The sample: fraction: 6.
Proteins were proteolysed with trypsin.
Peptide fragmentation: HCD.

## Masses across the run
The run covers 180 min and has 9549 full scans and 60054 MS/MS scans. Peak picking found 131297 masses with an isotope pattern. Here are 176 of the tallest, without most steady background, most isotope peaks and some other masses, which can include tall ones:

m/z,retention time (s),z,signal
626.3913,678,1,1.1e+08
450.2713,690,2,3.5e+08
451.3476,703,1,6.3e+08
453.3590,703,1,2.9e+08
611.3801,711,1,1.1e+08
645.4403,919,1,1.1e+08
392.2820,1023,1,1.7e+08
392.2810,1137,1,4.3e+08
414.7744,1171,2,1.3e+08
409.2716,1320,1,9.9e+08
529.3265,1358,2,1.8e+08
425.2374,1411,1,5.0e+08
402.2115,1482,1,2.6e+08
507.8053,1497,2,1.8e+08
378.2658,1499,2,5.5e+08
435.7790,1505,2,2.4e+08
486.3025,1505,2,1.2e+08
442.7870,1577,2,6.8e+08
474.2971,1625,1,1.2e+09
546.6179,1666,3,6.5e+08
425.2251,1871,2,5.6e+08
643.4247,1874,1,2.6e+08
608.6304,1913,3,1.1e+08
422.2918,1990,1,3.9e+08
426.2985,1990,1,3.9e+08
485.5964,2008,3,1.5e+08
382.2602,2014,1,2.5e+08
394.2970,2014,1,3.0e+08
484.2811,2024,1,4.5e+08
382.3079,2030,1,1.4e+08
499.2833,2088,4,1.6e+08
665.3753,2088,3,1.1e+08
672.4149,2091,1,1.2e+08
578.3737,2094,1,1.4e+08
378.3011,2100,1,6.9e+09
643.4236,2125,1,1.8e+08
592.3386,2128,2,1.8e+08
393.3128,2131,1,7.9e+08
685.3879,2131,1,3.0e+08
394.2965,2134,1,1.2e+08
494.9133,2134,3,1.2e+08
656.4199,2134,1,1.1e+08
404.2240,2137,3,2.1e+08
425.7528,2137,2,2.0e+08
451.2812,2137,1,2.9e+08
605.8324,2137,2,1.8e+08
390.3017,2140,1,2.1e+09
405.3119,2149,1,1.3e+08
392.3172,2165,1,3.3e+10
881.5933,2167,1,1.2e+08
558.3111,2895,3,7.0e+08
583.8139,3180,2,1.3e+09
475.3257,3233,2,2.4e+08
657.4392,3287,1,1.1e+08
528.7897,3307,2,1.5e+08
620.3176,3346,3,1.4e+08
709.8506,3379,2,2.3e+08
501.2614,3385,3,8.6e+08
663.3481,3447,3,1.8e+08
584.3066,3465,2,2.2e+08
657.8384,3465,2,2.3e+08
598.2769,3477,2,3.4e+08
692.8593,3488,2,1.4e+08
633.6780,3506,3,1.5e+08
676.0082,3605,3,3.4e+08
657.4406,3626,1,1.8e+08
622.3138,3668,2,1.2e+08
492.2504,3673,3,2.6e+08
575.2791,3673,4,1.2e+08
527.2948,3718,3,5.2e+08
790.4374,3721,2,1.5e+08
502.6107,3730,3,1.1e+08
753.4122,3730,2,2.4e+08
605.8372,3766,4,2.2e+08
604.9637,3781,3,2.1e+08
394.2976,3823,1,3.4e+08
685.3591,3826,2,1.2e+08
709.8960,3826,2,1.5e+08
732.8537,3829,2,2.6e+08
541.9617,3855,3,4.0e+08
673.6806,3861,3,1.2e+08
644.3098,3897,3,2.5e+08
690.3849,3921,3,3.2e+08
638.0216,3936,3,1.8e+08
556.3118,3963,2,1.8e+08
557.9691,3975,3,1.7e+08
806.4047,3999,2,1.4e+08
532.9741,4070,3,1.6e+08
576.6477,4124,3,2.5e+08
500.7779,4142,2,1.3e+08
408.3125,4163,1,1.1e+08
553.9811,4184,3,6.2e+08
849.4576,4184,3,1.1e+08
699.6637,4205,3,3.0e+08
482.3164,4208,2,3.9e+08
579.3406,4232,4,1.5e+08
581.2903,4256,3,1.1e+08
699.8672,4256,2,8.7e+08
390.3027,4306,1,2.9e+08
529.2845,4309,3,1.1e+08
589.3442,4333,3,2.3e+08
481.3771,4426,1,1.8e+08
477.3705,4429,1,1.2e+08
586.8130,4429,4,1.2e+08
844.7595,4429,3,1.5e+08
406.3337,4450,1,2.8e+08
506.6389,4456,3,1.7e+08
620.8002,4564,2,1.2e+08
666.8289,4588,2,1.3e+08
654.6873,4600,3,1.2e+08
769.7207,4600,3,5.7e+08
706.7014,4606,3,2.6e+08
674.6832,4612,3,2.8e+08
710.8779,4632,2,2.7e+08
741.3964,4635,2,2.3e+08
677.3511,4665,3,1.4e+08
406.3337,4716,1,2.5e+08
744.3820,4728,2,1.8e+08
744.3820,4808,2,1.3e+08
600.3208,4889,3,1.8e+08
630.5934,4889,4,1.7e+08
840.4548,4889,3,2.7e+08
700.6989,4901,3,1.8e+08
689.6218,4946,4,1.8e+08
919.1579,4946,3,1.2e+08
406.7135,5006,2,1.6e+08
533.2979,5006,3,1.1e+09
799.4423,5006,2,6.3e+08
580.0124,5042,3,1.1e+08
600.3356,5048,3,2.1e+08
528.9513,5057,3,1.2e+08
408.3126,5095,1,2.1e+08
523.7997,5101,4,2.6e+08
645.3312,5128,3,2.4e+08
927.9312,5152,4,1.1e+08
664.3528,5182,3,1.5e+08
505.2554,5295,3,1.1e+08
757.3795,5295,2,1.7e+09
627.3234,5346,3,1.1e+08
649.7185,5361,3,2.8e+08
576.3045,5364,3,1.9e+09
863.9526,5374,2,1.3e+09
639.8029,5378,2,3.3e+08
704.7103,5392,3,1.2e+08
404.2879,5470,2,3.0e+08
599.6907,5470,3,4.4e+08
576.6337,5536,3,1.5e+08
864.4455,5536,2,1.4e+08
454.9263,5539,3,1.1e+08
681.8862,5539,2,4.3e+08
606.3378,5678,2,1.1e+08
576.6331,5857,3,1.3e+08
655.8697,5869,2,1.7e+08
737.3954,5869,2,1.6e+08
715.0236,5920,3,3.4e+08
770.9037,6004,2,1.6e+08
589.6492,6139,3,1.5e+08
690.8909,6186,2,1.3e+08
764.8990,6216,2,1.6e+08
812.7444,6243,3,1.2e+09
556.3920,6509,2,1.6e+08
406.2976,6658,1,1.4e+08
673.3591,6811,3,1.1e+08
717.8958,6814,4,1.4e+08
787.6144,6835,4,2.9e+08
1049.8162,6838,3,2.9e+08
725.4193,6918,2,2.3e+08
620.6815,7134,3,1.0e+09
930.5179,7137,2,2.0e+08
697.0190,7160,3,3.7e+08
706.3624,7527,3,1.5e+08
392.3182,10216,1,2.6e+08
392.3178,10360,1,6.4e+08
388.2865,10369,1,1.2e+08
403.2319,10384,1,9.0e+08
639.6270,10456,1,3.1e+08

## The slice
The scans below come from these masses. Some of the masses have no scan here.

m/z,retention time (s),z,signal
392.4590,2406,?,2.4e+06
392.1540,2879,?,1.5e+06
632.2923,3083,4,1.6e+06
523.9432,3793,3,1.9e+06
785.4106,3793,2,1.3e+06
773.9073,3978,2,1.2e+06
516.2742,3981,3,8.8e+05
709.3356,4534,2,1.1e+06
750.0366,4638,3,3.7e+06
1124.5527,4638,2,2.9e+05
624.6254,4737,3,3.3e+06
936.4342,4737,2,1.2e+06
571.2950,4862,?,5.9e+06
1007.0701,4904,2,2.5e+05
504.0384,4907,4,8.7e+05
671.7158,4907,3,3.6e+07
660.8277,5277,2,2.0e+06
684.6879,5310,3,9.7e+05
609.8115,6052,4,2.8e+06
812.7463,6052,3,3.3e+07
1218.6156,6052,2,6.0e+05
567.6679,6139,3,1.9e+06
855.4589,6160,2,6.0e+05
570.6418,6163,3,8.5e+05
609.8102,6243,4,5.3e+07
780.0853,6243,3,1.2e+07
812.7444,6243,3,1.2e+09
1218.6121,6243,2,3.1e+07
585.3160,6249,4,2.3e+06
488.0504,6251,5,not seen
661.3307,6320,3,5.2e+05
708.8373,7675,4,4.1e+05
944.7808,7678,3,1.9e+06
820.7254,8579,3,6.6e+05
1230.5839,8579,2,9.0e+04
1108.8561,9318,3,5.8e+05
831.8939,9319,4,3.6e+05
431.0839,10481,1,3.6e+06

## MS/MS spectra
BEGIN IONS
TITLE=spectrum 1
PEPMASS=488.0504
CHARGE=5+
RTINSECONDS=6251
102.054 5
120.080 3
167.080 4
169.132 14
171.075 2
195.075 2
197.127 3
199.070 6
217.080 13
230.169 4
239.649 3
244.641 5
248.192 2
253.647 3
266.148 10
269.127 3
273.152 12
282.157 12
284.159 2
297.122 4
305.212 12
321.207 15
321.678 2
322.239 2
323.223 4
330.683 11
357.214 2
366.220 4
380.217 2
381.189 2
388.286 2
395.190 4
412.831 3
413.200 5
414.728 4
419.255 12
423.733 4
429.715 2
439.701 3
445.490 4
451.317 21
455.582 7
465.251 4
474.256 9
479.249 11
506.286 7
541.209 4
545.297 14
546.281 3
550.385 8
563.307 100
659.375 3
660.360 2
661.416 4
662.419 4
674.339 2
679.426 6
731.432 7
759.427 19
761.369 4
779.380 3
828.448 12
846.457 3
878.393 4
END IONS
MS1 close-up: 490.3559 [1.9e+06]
Labelled peaks: imm(E) 102.05, imm(F) 120.08, internal PV-CO 169.13, internal PV 197.13, internal SE-H2O 199.07, internal SE 217.08, internal PVS-H2O 266.15, internal PVS 284.16, whole tag 305.21, internal PVSE 413.20, b1 419.26, y1 451.32, b2 506.29, b3-H2O 545.30, b3-NH3 546.28, y2 550.39, b3 563.31, b4 660.36, y3-H2O 661.42, y3 679.43, a5 731.43, b5 759.43, b6-H2O 828.45, b6 846.46
Peptide matches:
1) (tmtpro)-NSGPVSEVNTGFS(ph)PEVK(tmtpro) [fairly high]
2) (tmtpro)-NSGPVS(ph)EVNTGFSPEVK(tmtpro) [very low]
3) (tmtpro)-NSGPVSEVNT(ph)GFSPEVK(tmtpro) [very low]
The fragments leave the site open.

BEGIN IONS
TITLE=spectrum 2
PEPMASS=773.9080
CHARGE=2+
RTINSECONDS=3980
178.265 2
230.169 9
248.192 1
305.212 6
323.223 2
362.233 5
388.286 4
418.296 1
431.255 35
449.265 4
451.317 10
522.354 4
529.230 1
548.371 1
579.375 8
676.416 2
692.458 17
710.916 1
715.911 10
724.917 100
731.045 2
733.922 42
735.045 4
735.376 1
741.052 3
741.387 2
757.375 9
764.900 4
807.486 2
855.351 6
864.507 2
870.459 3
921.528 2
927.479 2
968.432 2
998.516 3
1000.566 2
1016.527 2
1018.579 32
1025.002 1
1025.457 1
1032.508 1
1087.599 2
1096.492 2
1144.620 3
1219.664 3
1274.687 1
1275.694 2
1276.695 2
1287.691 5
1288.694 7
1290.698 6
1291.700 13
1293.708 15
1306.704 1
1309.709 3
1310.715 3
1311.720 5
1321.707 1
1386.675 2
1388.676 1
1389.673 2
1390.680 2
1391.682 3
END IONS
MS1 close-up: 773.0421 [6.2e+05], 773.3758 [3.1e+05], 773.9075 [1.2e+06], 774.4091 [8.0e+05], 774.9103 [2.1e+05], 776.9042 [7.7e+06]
Labelled peaks: whole tag 305.21, b1 362.23, b2-H3PO4 431.26, y1 451.32, y2 522.35, b2 529.23, y3 579.38, y4 692.46, precursor-H3PO4^2 724.92, b6-H3PO4 757.38, precursor-H2O^2 764.90, y5 807.49, b6 855.35, y6 864.51, b7-H3PO4 870.46, y7 921.53, b8-H3PO4 927.48, b7 968.43, b9-H3PO4 998.52, y8-H2O 1000.57, y8 1018.58, b8 1025.46, y9-H3PO4 1087.60, b9 1096.49
Peptide matches:
1) (tmtpro)-GS(ph)PGGDLGAK(tmtpro) [high]

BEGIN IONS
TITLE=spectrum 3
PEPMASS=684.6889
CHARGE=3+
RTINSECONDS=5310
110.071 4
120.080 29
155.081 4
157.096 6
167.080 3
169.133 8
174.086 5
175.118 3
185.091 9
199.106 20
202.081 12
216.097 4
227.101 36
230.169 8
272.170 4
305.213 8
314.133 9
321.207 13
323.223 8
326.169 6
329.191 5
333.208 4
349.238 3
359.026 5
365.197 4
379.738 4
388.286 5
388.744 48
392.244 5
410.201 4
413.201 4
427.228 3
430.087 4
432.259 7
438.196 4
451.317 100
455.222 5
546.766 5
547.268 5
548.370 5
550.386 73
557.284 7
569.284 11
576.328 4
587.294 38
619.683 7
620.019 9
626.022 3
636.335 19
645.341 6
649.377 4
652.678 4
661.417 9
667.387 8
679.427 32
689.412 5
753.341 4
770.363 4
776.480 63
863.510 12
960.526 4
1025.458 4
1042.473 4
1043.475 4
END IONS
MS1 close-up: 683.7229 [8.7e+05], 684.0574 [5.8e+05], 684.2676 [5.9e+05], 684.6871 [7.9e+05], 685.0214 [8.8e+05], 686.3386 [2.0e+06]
Relative to scan 1, this peptide measures about 384.17 Da lighter. The peaks in common include scan 1's y1, y2 and y3.
Labelled peaks: imm(F) 120.08, internal GP 155.08, internal SP-CO 157.10, internal SP-H2O 167.08, a2 174.09, internal SP 185.09, internal PE-CO 199.11, b2 202.08, internal NT 216.10, internal PE 227.10, whole tag 305.21, internal SPE 314.13, internal PEV 326.17, y4-H2O^2 379.74, y4^2 388.74, internal PVSE 413.20, a5 427.23, y5^2 432.26, b5-NH3 438.20, y1 451.32, b5 455.22, y2 550.39, y3-H2O 661.42, y3 679.43, b8-NH3 753.34, b8 770.36, y4 776.48, y5 863.51, b11 1042.47, b11 iso1 1043.48
Peptide matches:
1) NSGPVSEVNTGFSPEVK(tmtpro) [high]

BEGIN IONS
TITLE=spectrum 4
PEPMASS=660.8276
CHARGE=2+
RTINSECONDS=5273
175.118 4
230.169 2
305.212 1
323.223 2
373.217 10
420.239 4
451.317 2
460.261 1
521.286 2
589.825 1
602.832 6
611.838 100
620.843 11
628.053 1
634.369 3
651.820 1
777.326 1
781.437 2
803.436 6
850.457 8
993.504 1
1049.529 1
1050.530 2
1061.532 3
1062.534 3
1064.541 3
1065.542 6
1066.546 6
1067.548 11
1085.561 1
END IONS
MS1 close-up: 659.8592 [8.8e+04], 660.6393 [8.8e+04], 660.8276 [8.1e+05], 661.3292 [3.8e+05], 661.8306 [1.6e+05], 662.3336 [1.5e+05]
Labelled peaks: y1 175.12, whole tag 305.21, y3 373.22, b1 420.24, b2 521.29, precursor-H3PO4^2 611.84, b3 634.37, precursor-H2O^2 651.82, b4 781.44, y7-H3PO4 803.44, b5-H3PO4 850.46
Peptide matches:
1) (tmtpro)-DTLFS(ph)PTR [high]

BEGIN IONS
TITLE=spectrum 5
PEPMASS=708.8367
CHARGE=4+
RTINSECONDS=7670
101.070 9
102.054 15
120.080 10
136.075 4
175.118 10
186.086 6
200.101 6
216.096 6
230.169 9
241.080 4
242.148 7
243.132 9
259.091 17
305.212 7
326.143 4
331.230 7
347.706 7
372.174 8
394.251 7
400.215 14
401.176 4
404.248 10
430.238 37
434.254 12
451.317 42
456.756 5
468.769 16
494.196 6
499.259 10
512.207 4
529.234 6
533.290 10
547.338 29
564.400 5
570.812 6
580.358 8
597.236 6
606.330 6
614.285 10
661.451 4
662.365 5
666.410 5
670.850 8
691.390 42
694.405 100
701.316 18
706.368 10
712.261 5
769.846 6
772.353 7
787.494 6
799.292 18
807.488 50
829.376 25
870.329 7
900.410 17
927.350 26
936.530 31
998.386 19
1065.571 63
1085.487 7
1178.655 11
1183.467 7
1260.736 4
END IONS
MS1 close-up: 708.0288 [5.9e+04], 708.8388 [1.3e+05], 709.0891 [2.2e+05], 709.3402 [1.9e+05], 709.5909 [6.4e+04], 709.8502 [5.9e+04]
Labelled peaks: imm(Q) 101.07, imm(E) 102.05, imm(F) 120.08, y1 175.12, internal QG 186.09, internal QA 200.10, internal SQ 216.10, internal EE-H2O 241.08, internal IQ 242.15, internal IE 243.13, internal EE 259.09, whole tag 305.21, internal IEE 372.17, internal SQGQ 401.18, y4 430.24, b1 434.25, y5-H3PO4 499.26, b2 547.34, y5 597.24, y6-H3PO4 614.29, a3 666.41, b3 694.41, y7-H3PO4 701.32, y6 712.26, y8-H3PO4 772.35, y7 799.29, b4 807.49, y9-H3PO4 829.38, y8 870.33, y10-H3PO4 900.41, y9 927.35, b5 936.53, y10 998.39, b6 1065.57, y12-H3PO4 1085.49, b7 1178.66, y12 1183.47
Peptide matches:
1) (tmtpro)-ELFIEEIQAGSQGQAGASDS(ph)PSAR [high]

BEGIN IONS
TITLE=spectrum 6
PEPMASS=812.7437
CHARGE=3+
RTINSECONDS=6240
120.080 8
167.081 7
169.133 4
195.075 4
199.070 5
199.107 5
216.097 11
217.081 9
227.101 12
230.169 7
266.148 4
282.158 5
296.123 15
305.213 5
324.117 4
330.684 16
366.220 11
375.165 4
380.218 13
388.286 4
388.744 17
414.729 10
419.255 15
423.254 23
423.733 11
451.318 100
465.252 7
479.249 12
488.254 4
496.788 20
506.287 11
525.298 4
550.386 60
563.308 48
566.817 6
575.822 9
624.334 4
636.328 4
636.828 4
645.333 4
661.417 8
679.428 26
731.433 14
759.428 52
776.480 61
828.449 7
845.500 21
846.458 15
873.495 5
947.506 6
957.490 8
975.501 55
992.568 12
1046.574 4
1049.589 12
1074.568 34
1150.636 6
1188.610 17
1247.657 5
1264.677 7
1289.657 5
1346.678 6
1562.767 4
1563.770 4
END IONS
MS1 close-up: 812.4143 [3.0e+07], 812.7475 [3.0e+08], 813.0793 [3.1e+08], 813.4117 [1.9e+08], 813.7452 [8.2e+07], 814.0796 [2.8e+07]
The same neutral mass as scan 1, in a different charge state and at about the same time. Shared peaks include that scan's b1, b2, b3, b5, b6, y1, y2 and y3.
Labelled peaks: imm(F) 120.08, internal SE-H2O 199.07, internal PE-CO 199.11, internal NT 216.10, internal SE 217.08, internal PE 227.10, whole tag 305.21, y4^2 388.74, b1 419.26, y5-H3PO4^2 423.25, y1 451.32, y6-H3PO4^2 496.79, b2 506.29, y7-H3PO4^2 525.30, y2 550.39, b3 563.31, y8-H3PO4^2 575.82, y3-H2O 661.42, y3 679.43, a5 731.43, b5 759.43, y4 776.48, b6-H2O 828.45, y5-H3PO4 845.50, b6 846.46, a7 947.51, b7-H2O 957.49, b7 975.50, y6-H3PO4 992.57, a8 1046.57, y7-H3PO4 1049.59, b8 1074.57, y8-H3PO4 1150.64, b9 1188.61, y9-H3PO4 1264.68, b10 1289.66, b11 1346.68, b13-H3PO4 1562.77, b13-H3PO4 iso1 1563.77
Peptide matches:
1) (tmtpro)-NSGPVSEVNTGFS(ph)PEVK(tmtpro) [high]

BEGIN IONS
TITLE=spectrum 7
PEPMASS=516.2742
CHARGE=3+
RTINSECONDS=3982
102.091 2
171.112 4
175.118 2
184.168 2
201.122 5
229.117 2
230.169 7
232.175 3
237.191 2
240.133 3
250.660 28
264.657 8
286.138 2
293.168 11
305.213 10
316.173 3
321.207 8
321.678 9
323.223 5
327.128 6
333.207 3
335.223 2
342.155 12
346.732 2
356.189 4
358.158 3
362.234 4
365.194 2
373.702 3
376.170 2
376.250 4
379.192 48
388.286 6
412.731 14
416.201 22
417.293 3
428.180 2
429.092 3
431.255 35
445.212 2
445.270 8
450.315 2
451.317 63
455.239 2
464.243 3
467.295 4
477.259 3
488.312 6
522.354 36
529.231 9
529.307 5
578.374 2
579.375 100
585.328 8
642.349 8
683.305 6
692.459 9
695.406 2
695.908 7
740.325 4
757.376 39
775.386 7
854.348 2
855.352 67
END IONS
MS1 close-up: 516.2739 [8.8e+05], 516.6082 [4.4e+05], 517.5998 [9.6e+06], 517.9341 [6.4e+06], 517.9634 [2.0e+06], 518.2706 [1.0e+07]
Same neutral mass as scan 2, at another charge and at about the same time. The peaks in common include that scan's b1, b2, b6, y1, y2, y3 and y4.
Labelled peaks: internal LG 171.11, internal DL-CO 201.12, internal DL 229.12, internal GDL 286.14, whole tag 305.21, internal PGGD 327.13, y4^2 346.73, b1 362.23, b2-H3PO4 431.26, y1 451.32, y2 522.35, b2 529.23, y3 579.38, b4-H3PO4 585.33, b5-H3PO4 642.35, b4 683.31, y4 692.46, b5 740.33, b6-H3PO4 757.38, b6 855.35
Peptide matches:
1) (tmtpro)-GS(ph)PGGDLGAK(tmtpro) [high]

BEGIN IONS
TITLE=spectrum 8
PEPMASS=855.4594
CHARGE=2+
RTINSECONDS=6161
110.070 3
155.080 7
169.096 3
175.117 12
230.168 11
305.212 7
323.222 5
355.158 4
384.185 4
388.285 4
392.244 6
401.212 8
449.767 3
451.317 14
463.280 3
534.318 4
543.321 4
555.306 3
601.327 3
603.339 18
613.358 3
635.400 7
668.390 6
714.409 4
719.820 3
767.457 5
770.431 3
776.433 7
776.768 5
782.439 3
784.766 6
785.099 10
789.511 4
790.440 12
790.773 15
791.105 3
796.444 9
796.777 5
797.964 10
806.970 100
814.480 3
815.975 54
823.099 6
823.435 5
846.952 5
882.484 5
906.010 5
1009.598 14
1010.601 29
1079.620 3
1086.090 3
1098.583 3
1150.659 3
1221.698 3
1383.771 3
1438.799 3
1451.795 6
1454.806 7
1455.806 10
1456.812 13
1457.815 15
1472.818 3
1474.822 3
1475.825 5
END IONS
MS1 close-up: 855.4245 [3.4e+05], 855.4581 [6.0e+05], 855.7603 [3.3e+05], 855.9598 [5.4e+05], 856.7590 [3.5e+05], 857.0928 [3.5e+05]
Labelled peaks: y1 175.12, whole tag 305.21, y3-NH3 384.19, b1 392.24, y3 401.21, b2 463.28, b3 534.32, y5 601.33, b4-H3PO4 603.34, y6 714.41, y7-NH3 796.44, y9 1009.60
Peptide matches:
1) (tmtpro)-SAAS(ph)PVVISIPER [high]

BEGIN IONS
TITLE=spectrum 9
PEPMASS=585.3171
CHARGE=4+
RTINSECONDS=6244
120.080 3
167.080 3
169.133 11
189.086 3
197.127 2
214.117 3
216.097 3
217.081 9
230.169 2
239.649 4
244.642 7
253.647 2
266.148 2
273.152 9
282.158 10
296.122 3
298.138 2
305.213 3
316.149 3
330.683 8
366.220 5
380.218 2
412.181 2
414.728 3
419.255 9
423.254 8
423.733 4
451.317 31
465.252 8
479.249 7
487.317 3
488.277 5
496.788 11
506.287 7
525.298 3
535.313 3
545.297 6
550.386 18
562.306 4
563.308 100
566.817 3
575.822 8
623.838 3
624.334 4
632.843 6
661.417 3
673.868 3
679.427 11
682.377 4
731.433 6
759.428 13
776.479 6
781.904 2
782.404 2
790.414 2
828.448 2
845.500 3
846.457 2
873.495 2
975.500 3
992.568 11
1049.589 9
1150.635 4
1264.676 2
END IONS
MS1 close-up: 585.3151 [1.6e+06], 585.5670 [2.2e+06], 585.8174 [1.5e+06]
Compared with scan 3, this peptide measures about 286.19 Da heavier. Recurring here: that scan's y1, y2, y3 and y4.
Labelled peaks: imm(F) 120.08, internal S(-h2o)P 167.08, internal PV-CO 169.13, internal SE-CO 189.09, internal PV 197.13, internal VN 214.12, internal NT 216.10, internal SE 217.08, internal S(-h2o)PE 296.12, internal VSE-H2O 298.14, whole tag 305.21, internal VSE 316.15, b1 419.26, y5^2 423.25, y1 451.32, b2-H2O 488.28, y6^2 496.79, b2 506.29, y7^2 525.30, a3 535.31, b3-H2O 545.30, y2 550.39, b3 563.31, y8-H2O^2 566.82, y8^2 575.82, y9-H2O^2 623.84, y9-NH3^2 624.33, y9^2 632.84, y3-H2O 661.42, y10-NH3^2 673.87, y3 679.43, y10^2 682.38, a5 731.43, b5 759.43, y4 776.48, y12-NH3^2 781.90, y12-NH3^2 iso1 782.40, y12^2 790.41, b6-H2O 828.45, y5 845.50, b6 846.46, b7 975.50, y6 992.57, y7 1049.59, y8 1150.64, y9 1264.68
Peptide matches:
1) (tmtpro)-NSGPVSEVNTGFS(-h2o)PEVK(tmtpro) [fairly high]

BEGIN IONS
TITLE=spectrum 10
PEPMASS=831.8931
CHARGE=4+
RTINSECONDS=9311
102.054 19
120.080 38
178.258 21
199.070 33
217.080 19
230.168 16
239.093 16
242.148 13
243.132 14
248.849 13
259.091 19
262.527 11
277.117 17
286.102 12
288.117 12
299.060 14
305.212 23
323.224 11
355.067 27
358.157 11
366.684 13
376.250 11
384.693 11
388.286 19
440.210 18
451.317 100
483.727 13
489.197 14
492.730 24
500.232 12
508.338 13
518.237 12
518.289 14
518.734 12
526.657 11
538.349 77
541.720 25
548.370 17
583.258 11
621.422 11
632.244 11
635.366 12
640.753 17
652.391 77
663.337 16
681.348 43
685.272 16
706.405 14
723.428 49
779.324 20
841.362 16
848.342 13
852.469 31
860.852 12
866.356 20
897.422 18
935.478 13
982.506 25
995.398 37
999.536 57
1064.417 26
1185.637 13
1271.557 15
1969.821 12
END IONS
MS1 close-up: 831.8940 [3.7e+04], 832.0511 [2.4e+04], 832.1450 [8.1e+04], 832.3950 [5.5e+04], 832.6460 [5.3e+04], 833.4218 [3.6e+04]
Labelled peaks: imm(E) 102.05, imm(F) 120.08, internal SE-H2O 199.07, internal SE 217.08, internal QL 242.15, internal LE 243.13, internal EE 259.09, internal FE 277.12, internal SEA 288.12, whole tag 305.21, internal EEV 358.16, y1 451.32, internal QLEE 500.23, b3-H3PO4 518.29, y2 538.35, y3-NH3 635.37, y3 652.39, b4-H3PO4 681.35, y4-NH3 706.41, y4 723.43, b4 779.32, b5-H2O 848.34, y5 852.47, b5 866.36, b6-H3PO4 897.42, y6-NH3 982.51, b6 995.40, y6 999.54, b7-H2O 1064.42, y8 1185.64, b10-H3PO4 1271.56
Peptide matches:
1) (tmtpro)-GS(ph)SYSESSEAAQLEEVTSVFEANSK(tmtpro) [low]
2) (tmtpro)-GSS(ph)YSESSEAAQLEEVTSVFEANSK(tmtpro) [low]
The fragments leave the site open.

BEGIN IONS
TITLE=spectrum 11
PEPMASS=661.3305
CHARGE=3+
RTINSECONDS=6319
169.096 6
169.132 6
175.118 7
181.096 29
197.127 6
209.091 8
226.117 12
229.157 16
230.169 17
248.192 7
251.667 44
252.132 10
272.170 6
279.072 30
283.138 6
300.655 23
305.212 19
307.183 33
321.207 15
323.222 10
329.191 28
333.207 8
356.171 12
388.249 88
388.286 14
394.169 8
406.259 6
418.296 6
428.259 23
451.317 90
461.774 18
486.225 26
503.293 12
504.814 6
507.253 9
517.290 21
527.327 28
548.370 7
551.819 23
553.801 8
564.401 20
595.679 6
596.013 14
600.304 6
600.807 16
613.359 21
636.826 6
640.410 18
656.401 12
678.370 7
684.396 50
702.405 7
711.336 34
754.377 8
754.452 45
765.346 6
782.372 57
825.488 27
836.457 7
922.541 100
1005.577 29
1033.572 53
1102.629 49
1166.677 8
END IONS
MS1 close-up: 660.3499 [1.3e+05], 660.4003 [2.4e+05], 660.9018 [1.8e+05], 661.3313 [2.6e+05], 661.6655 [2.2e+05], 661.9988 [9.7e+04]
Labelled peaks: internal AP 169.10, y1 175.12, internal PQ 226.12, y2 272.17, internal PT(ph) 279.07, internal PAN 283.14, whole tag 305.21, y3 329.19, y4 428.26, y9^2 461.77, b1 486.23, y10-H3PO4^2 503.29, y5 527.33, y11-H3PO4^2 551.82, y11^2 600.81, b3-H3PO4 613.36, y6 640.41, b4-H3PO4 684.40, b3 711.34, a4 754.38, y7 754.45, b4-NH3 765.35, b4 782.37, y8 825.49, y9 922.54, y10-H3PO4 1005.58, y11-H3PO4 1102.63
Peptide matches:
1) (tmtpro)-T(ph)PQAPT(ph)PANLVVGPR [high]

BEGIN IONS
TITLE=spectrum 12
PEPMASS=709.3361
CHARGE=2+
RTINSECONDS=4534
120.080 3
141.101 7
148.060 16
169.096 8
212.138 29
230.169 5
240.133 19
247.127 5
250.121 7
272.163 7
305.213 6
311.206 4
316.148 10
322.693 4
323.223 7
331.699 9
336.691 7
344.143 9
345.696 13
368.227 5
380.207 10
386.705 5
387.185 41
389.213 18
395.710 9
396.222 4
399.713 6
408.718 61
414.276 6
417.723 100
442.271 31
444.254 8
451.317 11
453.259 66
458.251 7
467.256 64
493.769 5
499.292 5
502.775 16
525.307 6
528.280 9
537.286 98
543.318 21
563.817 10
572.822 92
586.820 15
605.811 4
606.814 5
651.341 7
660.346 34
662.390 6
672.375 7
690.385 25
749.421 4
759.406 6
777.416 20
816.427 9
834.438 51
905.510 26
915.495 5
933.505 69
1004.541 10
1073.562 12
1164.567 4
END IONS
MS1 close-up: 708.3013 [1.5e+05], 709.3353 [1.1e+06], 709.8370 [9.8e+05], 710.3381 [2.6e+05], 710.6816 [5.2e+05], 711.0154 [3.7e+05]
Labelled peaks: imm(F) 120.08, y1 148.06, y2 247.13, whole tag 305.21, y3-H3PO4 316.15, y4-H3PO4 387.19, b5-H2O^2 408.72, a1 414.28, b5^2 417.72, b1 442.27, b6-H2O^2 458.25, b6^2 467.26, b7-H2O^2 493.77, b7^2 502.78, b2-H2O 525.31, b8-H3PO4^2 537.29, b2 543.32, b9-H3PO4^2 586.82, precursor-H3PO4^2 660.35, a3 662.39, b3-H2O 672.38, b3 690.39, a4 749.42, b4-H2O 759.41, b4 777.42, b5-H2O 816.43, b5 834.44, a6 905.51, b6-H2O 915.50, b6 933.51, b7 1004.54, b8-H3PO4 1073.56
Peptide matches:
1) (tmtpro)-HTFSGVAS(ph)VE [high]

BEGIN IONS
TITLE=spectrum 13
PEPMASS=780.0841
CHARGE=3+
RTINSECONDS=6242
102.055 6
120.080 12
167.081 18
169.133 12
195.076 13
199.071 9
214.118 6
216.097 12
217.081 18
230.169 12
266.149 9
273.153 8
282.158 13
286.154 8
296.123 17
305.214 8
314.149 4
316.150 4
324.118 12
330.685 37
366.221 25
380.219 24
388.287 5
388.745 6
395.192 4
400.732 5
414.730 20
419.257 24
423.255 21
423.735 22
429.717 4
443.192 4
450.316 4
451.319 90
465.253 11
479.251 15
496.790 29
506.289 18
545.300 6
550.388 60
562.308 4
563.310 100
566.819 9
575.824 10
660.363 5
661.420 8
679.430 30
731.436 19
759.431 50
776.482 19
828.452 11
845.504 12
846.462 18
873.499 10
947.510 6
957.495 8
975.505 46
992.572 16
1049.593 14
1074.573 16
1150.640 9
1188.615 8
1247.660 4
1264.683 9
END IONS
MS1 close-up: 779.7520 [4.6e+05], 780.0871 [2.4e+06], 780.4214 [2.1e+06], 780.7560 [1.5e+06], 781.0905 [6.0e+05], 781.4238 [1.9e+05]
The same neutral mass as scan 9, in a different charge state and at about the same time. The peaks in common include that scan's y5, y5^2, y6, y6^2, y7, y8, y8^2 and y9.
Labelled peaks: imm(E) 102.06, imm(F) 120.08, internal S(-h2o)P 167.08, internal SE-H2O 199.07, internal VN 214.12, internal NT 216.10, internal SE 217.08, internal S(-h2o)PE 296.12, whole tag 305.21, internal FS(-h2o)P 314.15, internal VSE 316.15, y4^2 388.75, internal S(-h2o)PEV 395.19, b1 419.26, y5^2 423.26, internal FS(-h2o)PE 443.19, y1 451.32, y6^2 496.79, b2 506.29, b3-H2O 545.30, y2 550.39, b3 563.31, y8-H2O^2 566.82, y8^2 575.82, b4 660.36, y3-H2O 661.42, y3 679.43, a5 731.44, b5 759.43, y4 776.48, b6-H2O 828.45, y5 845.50, b6 846.46, a7 947.51, b7-H2O 957.50, b7 975.51, y6 992.57, y7 1049.59, b8 1074.57, y8 1150.64, b9 1188.62, y9-NH3 1247.66, y9 1264.68
Peptide matches:
1) (tmtpro)-NSGPVSEVNTGFS(-h2o)PEVK(tmtpro) [fairly high]

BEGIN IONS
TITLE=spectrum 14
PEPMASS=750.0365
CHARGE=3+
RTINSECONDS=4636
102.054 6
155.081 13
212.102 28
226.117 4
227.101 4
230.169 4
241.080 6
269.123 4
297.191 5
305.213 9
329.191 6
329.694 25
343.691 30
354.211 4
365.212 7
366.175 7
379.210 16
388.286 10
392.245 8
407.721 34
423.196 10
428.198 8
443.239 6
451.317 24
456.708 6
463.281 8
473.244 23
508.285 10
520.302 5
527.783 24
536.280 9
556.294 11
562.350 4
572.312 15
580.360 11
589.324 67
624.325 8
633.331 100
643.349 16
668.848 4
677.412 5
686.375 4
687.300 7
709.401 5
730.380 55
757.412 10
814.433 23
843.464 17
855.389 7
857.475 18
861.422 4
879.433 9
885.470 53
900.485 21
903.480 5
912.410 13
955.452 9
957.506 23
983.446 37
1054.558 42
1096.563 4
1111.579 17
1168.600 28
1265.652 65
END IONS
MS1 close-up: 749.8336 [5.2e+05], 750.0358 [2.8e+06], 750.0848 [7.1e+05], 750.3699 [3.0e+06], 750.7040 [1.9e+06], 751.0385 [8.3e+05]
Labelled peaks: internal PG 155.08, internal PGG 212.10, internal PAG 226.12, internal GGPG 269.12, whole tag 305.21, y3 329.19, internal PGGPG 366.18, b1 392.25, internal PGGPGG 423.20, b2 463.28, y5 473.24, b3 520.30, y12^2 527.78, y13^2 556.29, y6 572.31, b4-H3PO4 589.32, y15-H2O^2 624.33, y15^2 633.33, y7 643.35, y16^2 668.85, b5-H3PO4 686.38, b4 687.30, y8 730.38, b6-H3PO4 757.41, b7-H3PO4 814.43, y9 843.46, b6 855.39, b8-H3PO4 885.47, y10 900.49, b7 912.41, a8 955.45, y11 957.51, b8 983.45, y12 1054.56, b11-H3PO4 1096.56, y13 1111.58, y14 1168.60, y15 1265.65
Peptide matches:
1) (tmtpro)-SAGS(ph)PAGAPGGPGGLSAVGSGPR [high]

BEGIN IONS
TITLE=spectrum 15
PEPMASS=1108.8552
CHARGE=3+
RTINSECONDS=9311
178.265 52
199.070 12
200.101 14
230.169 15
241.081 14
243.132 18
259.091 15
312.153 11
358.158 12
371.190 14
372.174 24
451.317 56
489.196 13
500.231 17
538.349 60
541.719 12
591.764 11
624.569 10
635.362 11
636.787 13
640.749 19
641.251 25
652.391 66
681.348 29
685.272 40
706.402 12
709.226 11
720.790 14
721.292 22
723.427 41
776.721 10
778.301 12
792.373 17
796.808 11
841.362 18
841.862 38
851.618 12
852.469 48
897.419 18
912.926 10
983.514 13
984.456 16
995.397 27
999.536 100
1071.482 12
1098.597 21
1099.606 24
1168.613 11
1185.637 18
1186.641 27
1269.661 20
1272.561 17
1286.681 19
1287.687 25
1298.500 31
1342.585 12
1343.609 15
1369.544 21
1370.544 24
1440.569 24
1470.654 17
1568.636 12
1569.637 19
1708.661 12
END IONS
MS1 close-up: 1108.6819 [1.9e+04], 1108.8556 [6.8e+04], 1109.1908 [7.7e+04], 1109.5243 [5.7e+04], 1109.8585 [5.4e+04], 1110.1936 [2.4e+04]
Labelled peaks: internal AQ 200.10, internal EE-H2O 241.08, internal LE 243.13, internal EE 259.09, internal EEV 358.16, internal QLE 371.19, internal LEE 372.17, y1 451.32, internal QLEE 500.23, y2 538.35, y3-NH3 635.36, y3 652.39, b4-H3PO4 681.35, y4-NH3 706.40, y4 723.43, y5 852.47, b6-H3PO4 897.42, b7-H3PO4 984.46, b6 995.40, y6 999.54, b8-H3PO4 1071.48, y7 1098.60, y7 iso1 1099.61, y8-NH3 1168.61, y8 1185.64, y9-NH3 1269.66, y9 1286.68, y9 iso1 1287.69, b9 1298.50, b10 1369.54, b10 iso1 1370.54, b11 1440.57, b12-H3PO4 1470.65, b12 1568.64, b12 iso1 1569.64
Peptide matches:
1) (tmtpro)-GSS(ph)YSESSEAAQLEEVTSVFEANSK(tmtpro) [low]
2) (tmtpro)-GS(ph)SYSESSEAAQLEEVTSVFEANSK(tmtpro) [very low]
3) (tmtpro)-GSSYS(ph)ESSEAAQLEEVTSVFEANSK(tmtpro) [very low]
The fragments leave the site open.

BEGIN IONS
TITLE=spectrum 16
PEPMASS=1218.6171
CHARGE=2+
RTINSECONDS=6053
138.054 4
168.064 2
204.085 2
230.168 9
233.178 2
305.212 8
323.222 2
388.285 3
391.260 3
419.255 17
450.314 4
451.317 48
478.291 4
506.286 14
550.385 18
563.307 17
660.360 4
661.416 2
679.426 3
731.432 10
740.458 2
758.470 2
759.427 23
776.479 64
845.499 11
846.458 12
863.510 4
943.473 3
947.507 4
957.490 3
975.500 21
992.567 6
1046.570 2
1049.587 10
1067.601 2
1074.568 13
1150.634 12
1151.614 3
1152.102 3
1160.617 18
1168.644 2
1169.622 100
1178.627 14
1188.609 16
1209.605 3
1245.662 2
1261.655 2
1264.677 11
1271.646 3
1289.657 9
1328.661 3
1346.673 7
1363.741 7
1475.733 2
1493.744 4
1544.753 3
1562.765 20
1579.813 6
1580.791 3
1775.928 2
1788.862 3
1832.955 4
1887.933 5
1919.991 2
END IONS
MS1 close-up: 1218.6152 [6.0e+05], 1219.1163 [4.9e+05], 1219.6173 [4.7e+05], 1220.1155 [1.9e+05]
The same neutral mass as scan 1, in a different charge state, but 3 min earlier. The peaks in common include that scan's b2, b3, b4, b5, b6, y1, y2 and y3.
Labelled peaks: whole tag 305.21, a1 391.26, b1 419.26, y1 451.32, a2 478.29, b2 506.29, y2 550.39, b3 563.31, b4 660.36, y3-H2O 661.42, y3 679.43, a5 731.43, y4-H2O 758.47, b5 759.43, y4 776.48, y5-H3PO4 845.50, b6 846.46, y5 943.47, a7 947.51, b7-H2O 957.49, b7 975.50, y6-H3PO4 992.57, a8 1046.57, y7-H3PO4 1049.59, b8 1074.57, y8-H3PO4 1150.63, a9 1160.62, precursor-H3PO4^2 1169.62, b9 1188.61, precursor-H2O^2 1209.61, a10 1261.66, y9-H3PO4 1264.68, b10-H2O 1271.65, b10 1289.66, b11-H2O 1328.66, b11 1346.67, y10-H3PO4 1363.74, b12-H2O 1475.73, b12 1493.74, b13-H3PO4 1562.77, y12-H3PO4 1579.81, y14-H3PO4 1775.93, b15-H3PO4 1788.86, y15-H3PO4 1832.96, b16-H3PO4 1887.93, y16-H3PO4 1919.99
Peptide matches:
1) (tmtpro)-NSGPVSEVNTGFS(ph)PEVK(tmtpro) [high]

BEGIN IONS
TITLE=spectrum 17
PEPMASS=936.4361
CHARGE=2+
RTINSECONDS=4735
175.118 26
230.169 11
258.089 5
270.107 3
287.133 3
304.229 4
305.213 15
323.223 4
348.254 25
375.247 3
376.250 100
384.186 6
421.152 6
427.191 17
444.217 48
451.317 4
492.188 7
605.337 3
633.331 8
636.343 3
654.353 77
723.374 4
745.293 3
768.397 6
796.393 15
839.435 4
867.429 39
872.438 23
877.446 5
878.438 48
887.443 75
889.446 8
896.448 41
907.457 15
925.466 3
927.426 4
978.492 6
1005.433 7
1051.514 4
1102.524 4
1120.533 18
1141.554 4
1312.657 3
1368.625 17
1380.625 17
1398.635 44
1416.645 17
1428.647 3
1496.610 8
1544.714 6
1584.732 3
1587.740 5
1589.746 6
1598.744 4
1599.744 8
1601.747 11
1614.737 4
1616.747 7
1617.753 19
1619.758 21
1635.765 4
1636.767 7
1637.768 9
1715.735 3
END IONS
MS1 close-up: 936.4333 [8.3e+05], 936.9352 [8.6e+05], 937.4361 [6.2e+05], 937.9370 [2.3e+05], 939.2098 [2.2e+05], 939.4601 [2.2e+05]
Labelled peaks: y1 175.12, internal PC(cam) 258.09, internal PGD 270.11, whole tag 305.21, a1 348.25, b1 376.25, internal PC(cam)Y 421.15, y4-NH3 427.19, y4 444.22, internal PC(cam)YA 492.19, a3 605.34, b3 633.33, y6-H2O 636.34, y6 654.35, y7-H3PO4 723.37, a4 768.40, b4 796.39, a5 839.44, b5 867.43, precursor-H3PO4^2 887.44, y9-H3PO4 907.46, precursor-H2O^2 927.43, y10-H3PO4 978.49, y9 1005.43, b7 1051.51, b8-H3PO4 1120.53, y11-H3PO4 1141.55, y13-H3PO4 1398.64, b10 1428.65, y13 1496.61
Peptide matches:
1) (tmtpro)-APC(cam)YAPSS(ph)PLPGDR [high]

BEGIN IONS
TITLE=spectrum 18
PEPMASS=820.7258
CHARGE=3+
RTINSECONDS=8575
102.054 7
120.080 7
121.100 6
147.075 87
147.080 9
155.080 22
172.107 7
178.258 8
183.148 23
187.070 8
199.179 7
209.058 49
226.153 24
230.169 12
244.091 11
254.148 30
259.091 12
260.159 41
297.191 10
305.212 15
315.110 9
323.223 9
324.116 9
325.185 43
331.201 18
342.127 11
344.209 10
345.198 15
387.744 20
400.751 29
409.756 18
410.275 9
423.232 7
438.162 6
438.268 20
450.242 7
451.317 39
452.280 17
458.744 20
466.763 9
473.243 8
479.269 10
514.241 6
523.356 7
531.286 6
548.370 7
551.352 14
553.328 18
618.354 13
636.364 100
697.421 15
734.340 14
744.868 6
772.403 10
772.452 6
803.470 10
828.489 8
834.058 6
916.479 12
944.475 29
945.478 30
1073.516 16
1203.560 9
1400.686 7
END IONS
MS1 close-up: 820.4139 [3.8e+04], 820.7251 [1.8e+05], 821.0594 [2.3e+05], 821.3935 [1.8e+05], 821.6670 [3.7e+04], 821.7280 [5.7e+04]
Labelled peaks: imm(E) 102.05, imm(F) 120.08, y1 147.08, internal GGE 244.09, internal PGV 254.15, y2 260.16, whole tag 305.21, internal GC(cam)P 315.11, internal PGVA 325.19, internal PGVAL 438.27, b1 452.28, internal PGVALI 551.35, b2 553.33, b3-H3PO4 636.36, y7 697.42, b3 734.34, a5 916.48, b5 944.48, b5 iso1 945.48, b6 1073.52
Peptide matches:
1) (tmtpro)-FTT(ph)PIEETGGEGC(cam)PGVALIQ [fairly high]

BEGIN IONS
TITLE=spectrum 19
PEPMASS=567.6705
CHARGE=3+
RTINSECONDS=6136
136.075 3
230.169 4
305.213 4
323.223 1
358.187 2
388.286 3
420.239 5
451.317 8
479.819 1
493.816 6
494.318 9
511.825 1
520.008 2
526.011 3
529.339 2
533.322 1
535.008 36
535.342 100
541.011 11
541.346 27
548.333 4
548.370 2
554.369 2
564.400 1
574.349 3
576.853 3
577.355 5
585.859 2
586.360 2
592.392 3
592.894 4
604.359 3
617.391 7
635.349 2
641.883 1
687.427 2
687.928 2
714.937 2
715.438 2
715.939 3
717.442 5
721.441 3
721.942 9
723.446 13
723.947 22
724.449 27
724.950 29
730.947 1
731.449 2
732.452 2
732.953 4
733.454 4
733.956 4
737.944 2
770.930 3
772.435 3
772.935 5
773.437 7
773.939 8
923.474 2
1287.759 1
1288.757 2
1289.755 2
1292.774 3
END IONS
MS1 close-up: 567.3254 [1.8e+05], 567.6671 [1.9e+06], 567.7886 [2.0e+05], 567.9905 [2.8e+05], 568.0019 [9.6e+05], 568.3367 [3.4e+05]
Labelled peaks: whole tag 305.21, y3^2 358.19, b1 420.24, y1 451.32, b6^2 493.82, b2 533.32, precursor-H3PO4^3 535.01, b8-H3PO4^2 576.85, y8-H3PO4^2 592.39, y8-H3PO4^2 iso1 592.89, b3 604.36, y3-H3PO4 617.39, b4 717.44
Peptide matches:
1) (tmtpro)-DLALLRPS(ph)K(tmtpro) [medium]

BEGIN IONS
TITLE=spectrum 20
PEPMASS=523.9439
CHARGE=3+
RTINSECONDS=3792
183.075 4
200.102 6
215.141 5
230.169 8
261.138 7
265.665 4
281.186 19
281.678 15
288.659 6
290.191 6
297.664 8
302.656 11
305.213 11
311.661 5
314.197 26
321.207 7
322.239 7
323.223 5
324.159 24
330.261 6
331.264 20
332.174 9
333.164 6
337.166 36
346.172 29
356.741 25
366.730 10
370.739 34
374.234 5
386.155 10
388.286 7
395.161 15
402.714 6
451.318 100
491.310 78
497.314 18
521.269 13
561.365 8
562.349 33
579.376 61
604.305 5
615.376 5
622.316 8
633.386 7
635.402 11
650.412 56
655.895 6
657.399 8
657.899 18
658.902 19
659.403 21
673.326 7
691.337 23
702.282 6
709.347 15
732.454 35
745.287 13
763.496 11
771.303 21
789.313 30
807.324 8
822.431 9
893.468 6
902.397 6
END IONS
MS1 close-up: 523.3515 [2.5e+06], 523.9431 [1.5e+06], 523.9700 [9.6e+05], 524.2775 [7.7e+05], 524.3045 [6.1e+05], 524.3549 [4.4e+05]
Labelled peaks: y2-NH3^2 281.68, y2^2 290.19, whole tag 305.21, y1 451.32, b2-H3PO4 521.27, y2-H2O 561.37, y2-NH3 562.35, y2 579.38, b3-H3PO4 622.32, y3-NH3 633.39, y3 650.41, b3-H2O 702.28, b4-H3PO4 709.35, y4 763.50, b4-H2O 789.31, b4 807.32, b5-H3PO4 822.43, b6-H3PO4 893.47, b5-H2O 902.40
Peptide matches:
1) (tmtpro)-S(ph)M(ox)TSLAQK(tmtpro) [high]

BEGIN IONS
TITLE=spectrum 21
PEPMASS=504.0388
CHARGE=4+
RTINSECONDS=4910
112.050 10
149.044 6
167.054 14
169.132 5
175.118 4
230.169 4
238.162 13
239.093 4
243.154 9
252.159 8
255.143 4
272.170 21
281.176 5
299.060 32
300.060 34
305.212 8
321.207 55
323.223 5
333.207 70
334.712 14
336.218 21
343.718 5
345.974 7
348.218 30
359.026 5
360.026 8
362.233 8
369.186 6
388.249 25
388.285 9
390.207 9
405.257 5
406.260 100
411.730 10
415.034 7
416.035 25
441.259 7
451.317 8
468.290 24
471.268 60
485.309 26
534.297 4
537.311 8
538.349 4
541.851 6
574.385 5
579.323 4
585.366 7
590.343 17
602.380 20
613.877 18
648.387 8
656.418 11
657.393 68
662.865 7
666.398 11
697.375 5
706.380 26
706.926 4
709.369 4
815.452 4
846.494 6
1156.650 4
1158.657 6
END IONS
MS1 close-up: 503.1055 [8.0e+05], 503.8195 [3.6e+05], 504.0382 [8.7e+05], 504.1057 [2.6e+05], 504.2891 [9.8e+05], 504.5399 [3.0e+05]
Labelled peaks: y1 175.12, y2-NH3 255.14, y2 272.17, whole tag 305.21, b1 406.26, y4 468.29, y6^2 534.30, y5-H3PO4 537.31, y7-H3PO4^2 541.85, a3 574.39, y8-H3PO4^2 585.37, b3 602.38, y9-H3PO4^2 613.88, y10-H3PO4^2 657.39, y9^2 662.87, y10-H2O^2 697.38, y10^2 706.38, y11-H3PO4^2 706.93, b6-H2O 815.45
Peptide matches:
1) (tmtpro)-TPVSGSLK(tmtpro)S(ph)PVPR [high]

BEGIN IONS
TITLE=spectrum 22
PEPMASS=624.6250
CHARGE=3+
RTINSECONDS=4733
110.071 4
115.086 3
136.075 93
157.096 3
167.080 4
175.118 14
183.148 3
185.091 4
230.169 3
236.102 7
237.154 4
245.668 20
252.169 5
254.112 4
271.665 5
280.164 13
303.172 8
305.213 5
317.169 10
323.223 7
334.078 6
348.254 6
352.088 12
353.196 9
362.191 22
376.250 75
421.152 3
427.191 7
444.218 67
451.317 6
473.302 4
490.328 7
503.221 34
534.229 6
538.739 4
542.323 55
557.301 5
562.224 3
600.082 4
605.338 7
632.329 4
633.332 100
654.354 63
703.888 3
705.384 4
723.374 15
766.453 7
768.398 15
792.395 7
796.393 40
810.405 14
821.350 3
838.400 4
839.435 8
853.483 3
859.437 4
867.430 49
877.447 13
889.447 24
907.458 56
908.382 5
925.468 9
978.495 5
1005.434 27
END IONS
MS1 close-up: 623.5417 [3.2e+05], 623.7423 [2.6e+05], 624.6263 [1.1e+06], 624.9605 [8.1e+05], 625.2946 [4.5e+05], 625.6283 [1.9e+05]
Same neutral mass as scan 17, at another charge and at about the same time. Shared peaks include scan 17's b1, b3, b4, b5, y1, y4, y6 and y9.
Labelled peaks: imm(Y) 136.08, internal PS-CO 157.10, internal PS-H2O 167.08, y1 175.12, internal PS 185.09, whole tag 305.21, internal PSS(ph)-H2O 334.08, a1 348.25, internal PSS(ph) 352.09, y7-H3PO4^2 362.19, b1 376.25, internal PC(cam)Y 421.15, y4-NH3 427.19, y4 444.22, b2 473.30, y9^2 503.22, y10^2 538.74, y5 557.30, internal PSS(ph)PL 562.22, a3 605.34, b3 633.33, y6 654.35, y7-H3PO4 723.37, a4 768.40, b4 796.39, y8-H3PO4 810.41, y7 821.35, a5 839.44, b5 867.43, y9-H3PO4 907.46, y8 908.38, y10-H3PO4 978.50, y9 1005.43
Peptide matches:
1) (tmtpro)-APC(cam)YAPSS(ph)PLPGDR [high]

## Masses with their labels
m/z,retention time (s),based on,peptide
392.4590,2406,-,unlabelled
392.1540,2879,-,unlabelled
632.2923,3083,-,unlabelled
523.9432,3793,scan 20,(tmtpro)-S(ph)M(ox)TSLAQK(tmtpro)
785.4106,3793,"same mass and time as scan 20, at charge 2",(tmtpro)-S(ph)M(ox)TSLAQK(tmtpro)
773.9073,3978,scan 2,(tmtpro)-GS(ph)PGGDLGAK(tmtpro)
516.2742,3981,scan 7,(tmtpro)-GS(ph)PGGDLGAK(tmtpro)
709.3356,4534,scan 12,(tmtpro)-HTFSGVAS(ph)VE
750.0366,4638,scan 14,(tmtpro)-SAGS(ph)PAGAPGGPGGLSAVGSGPR
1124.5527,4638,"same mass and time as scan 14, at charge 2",(tmtpro)-SAGS(ph)PAGAPGGPGGLSAVGSGPR
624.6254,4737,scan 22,(tmtpro)-APC(cam)YAPSS(ph)PLPGDR
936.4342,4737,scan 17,(tmtpro)-APC(cam)YAPSS(ph)PLPGDR
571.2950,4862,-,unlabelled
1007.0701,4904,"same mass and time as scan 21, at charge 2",(tmtpro)-TPVSGSLK(tmtpro)S(ph)PVPR
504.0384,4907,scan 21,(tmtpro)-TPVSGSLK(tmtpro)S(ph)PVPR
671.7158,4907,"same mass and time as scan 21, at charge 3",(tmtpro)-TPVSGSLK(tmtpro)S(ph)PVPR
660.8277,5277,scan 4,(tmtpro)-DTLFS(ph)PTR
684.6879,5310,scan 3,NSGPVSEVNTGFSPEVK(tmtpro)
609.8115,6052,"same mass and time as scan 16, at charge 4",(tmtpro)-NSGPVSEVNTGFS(ph)PEVK(tmtpro)
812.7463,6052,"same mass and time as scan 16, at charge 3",(tmtpro)-NSGPVSEVNTGFS(ph)PEVK(tmtpro)
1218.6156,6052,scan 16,(tmtpro)-NSGPVSEVNTGFS(ph)PEVK(tmtpro)
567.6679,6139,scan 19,(tmtpro)-DLALLRPS(ph)K(tmtpro) (uncertain)
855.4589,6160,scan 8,(tmtpro)-SAAS(ph)PVVISIPER
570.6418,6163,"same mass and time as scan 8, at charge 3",(tmtpro)-SAAS(ph)PVVISIPER
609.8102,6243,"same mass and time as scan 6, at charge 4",(tmtpro)-NSGPVSEVNTGFS(ph)PEVK(tmtpro)
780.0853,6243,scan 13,(tmtpro)-NSGPVSEVNTGFS(-h2o)PEVK(tmtpro)
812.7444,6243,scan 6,(tmtpro)-NSGPVSEVNTGFS(ph)PEVK(tmtpro)
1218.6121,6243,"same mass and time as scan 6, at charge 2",(tmtpro)-NSGPVSEVNTGFS(ph)PEVK(tmtpro)
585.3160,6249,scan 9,(tmtpro)-NSGPVSEVNTGFS(-h2o)PEVK(tmtpro)
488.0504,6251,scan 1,(tmtpro)-NSGPVSEVNTGFS(ph)PEVK(tmtpro) (site uncertain)
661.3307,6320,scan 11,(tmtpro)-T(ph)PQAPT(ph)PANLVVGPR
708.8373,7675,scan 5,(tmtpro)-ELFIEEIQAGSQGQAGASDS(ph)PSAR
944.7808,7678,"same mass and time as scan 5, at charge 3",(tmtpro)-ELFIEEIQAGSQGQAGASDS(ph)PSAR
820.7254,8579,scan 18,(tmtpro)-FTT(ph)PIEETGGEGC(cam)PGVALIQ
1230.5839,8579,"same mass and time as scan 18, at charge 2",(tmtpro)-FTT(ph)PIEETGGEGC(cam)PGVALIQ
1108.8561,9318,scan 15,(tmtpro)-GSS(ph)YSESSEAAQLEEVTSVFEANSK(tmtpro) (site uncertain)
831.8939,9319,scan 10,(tmtpro)-GS(ph)SYSESSEAAQLEEVTSVFEANSK(tmtpro) (site uncertain)
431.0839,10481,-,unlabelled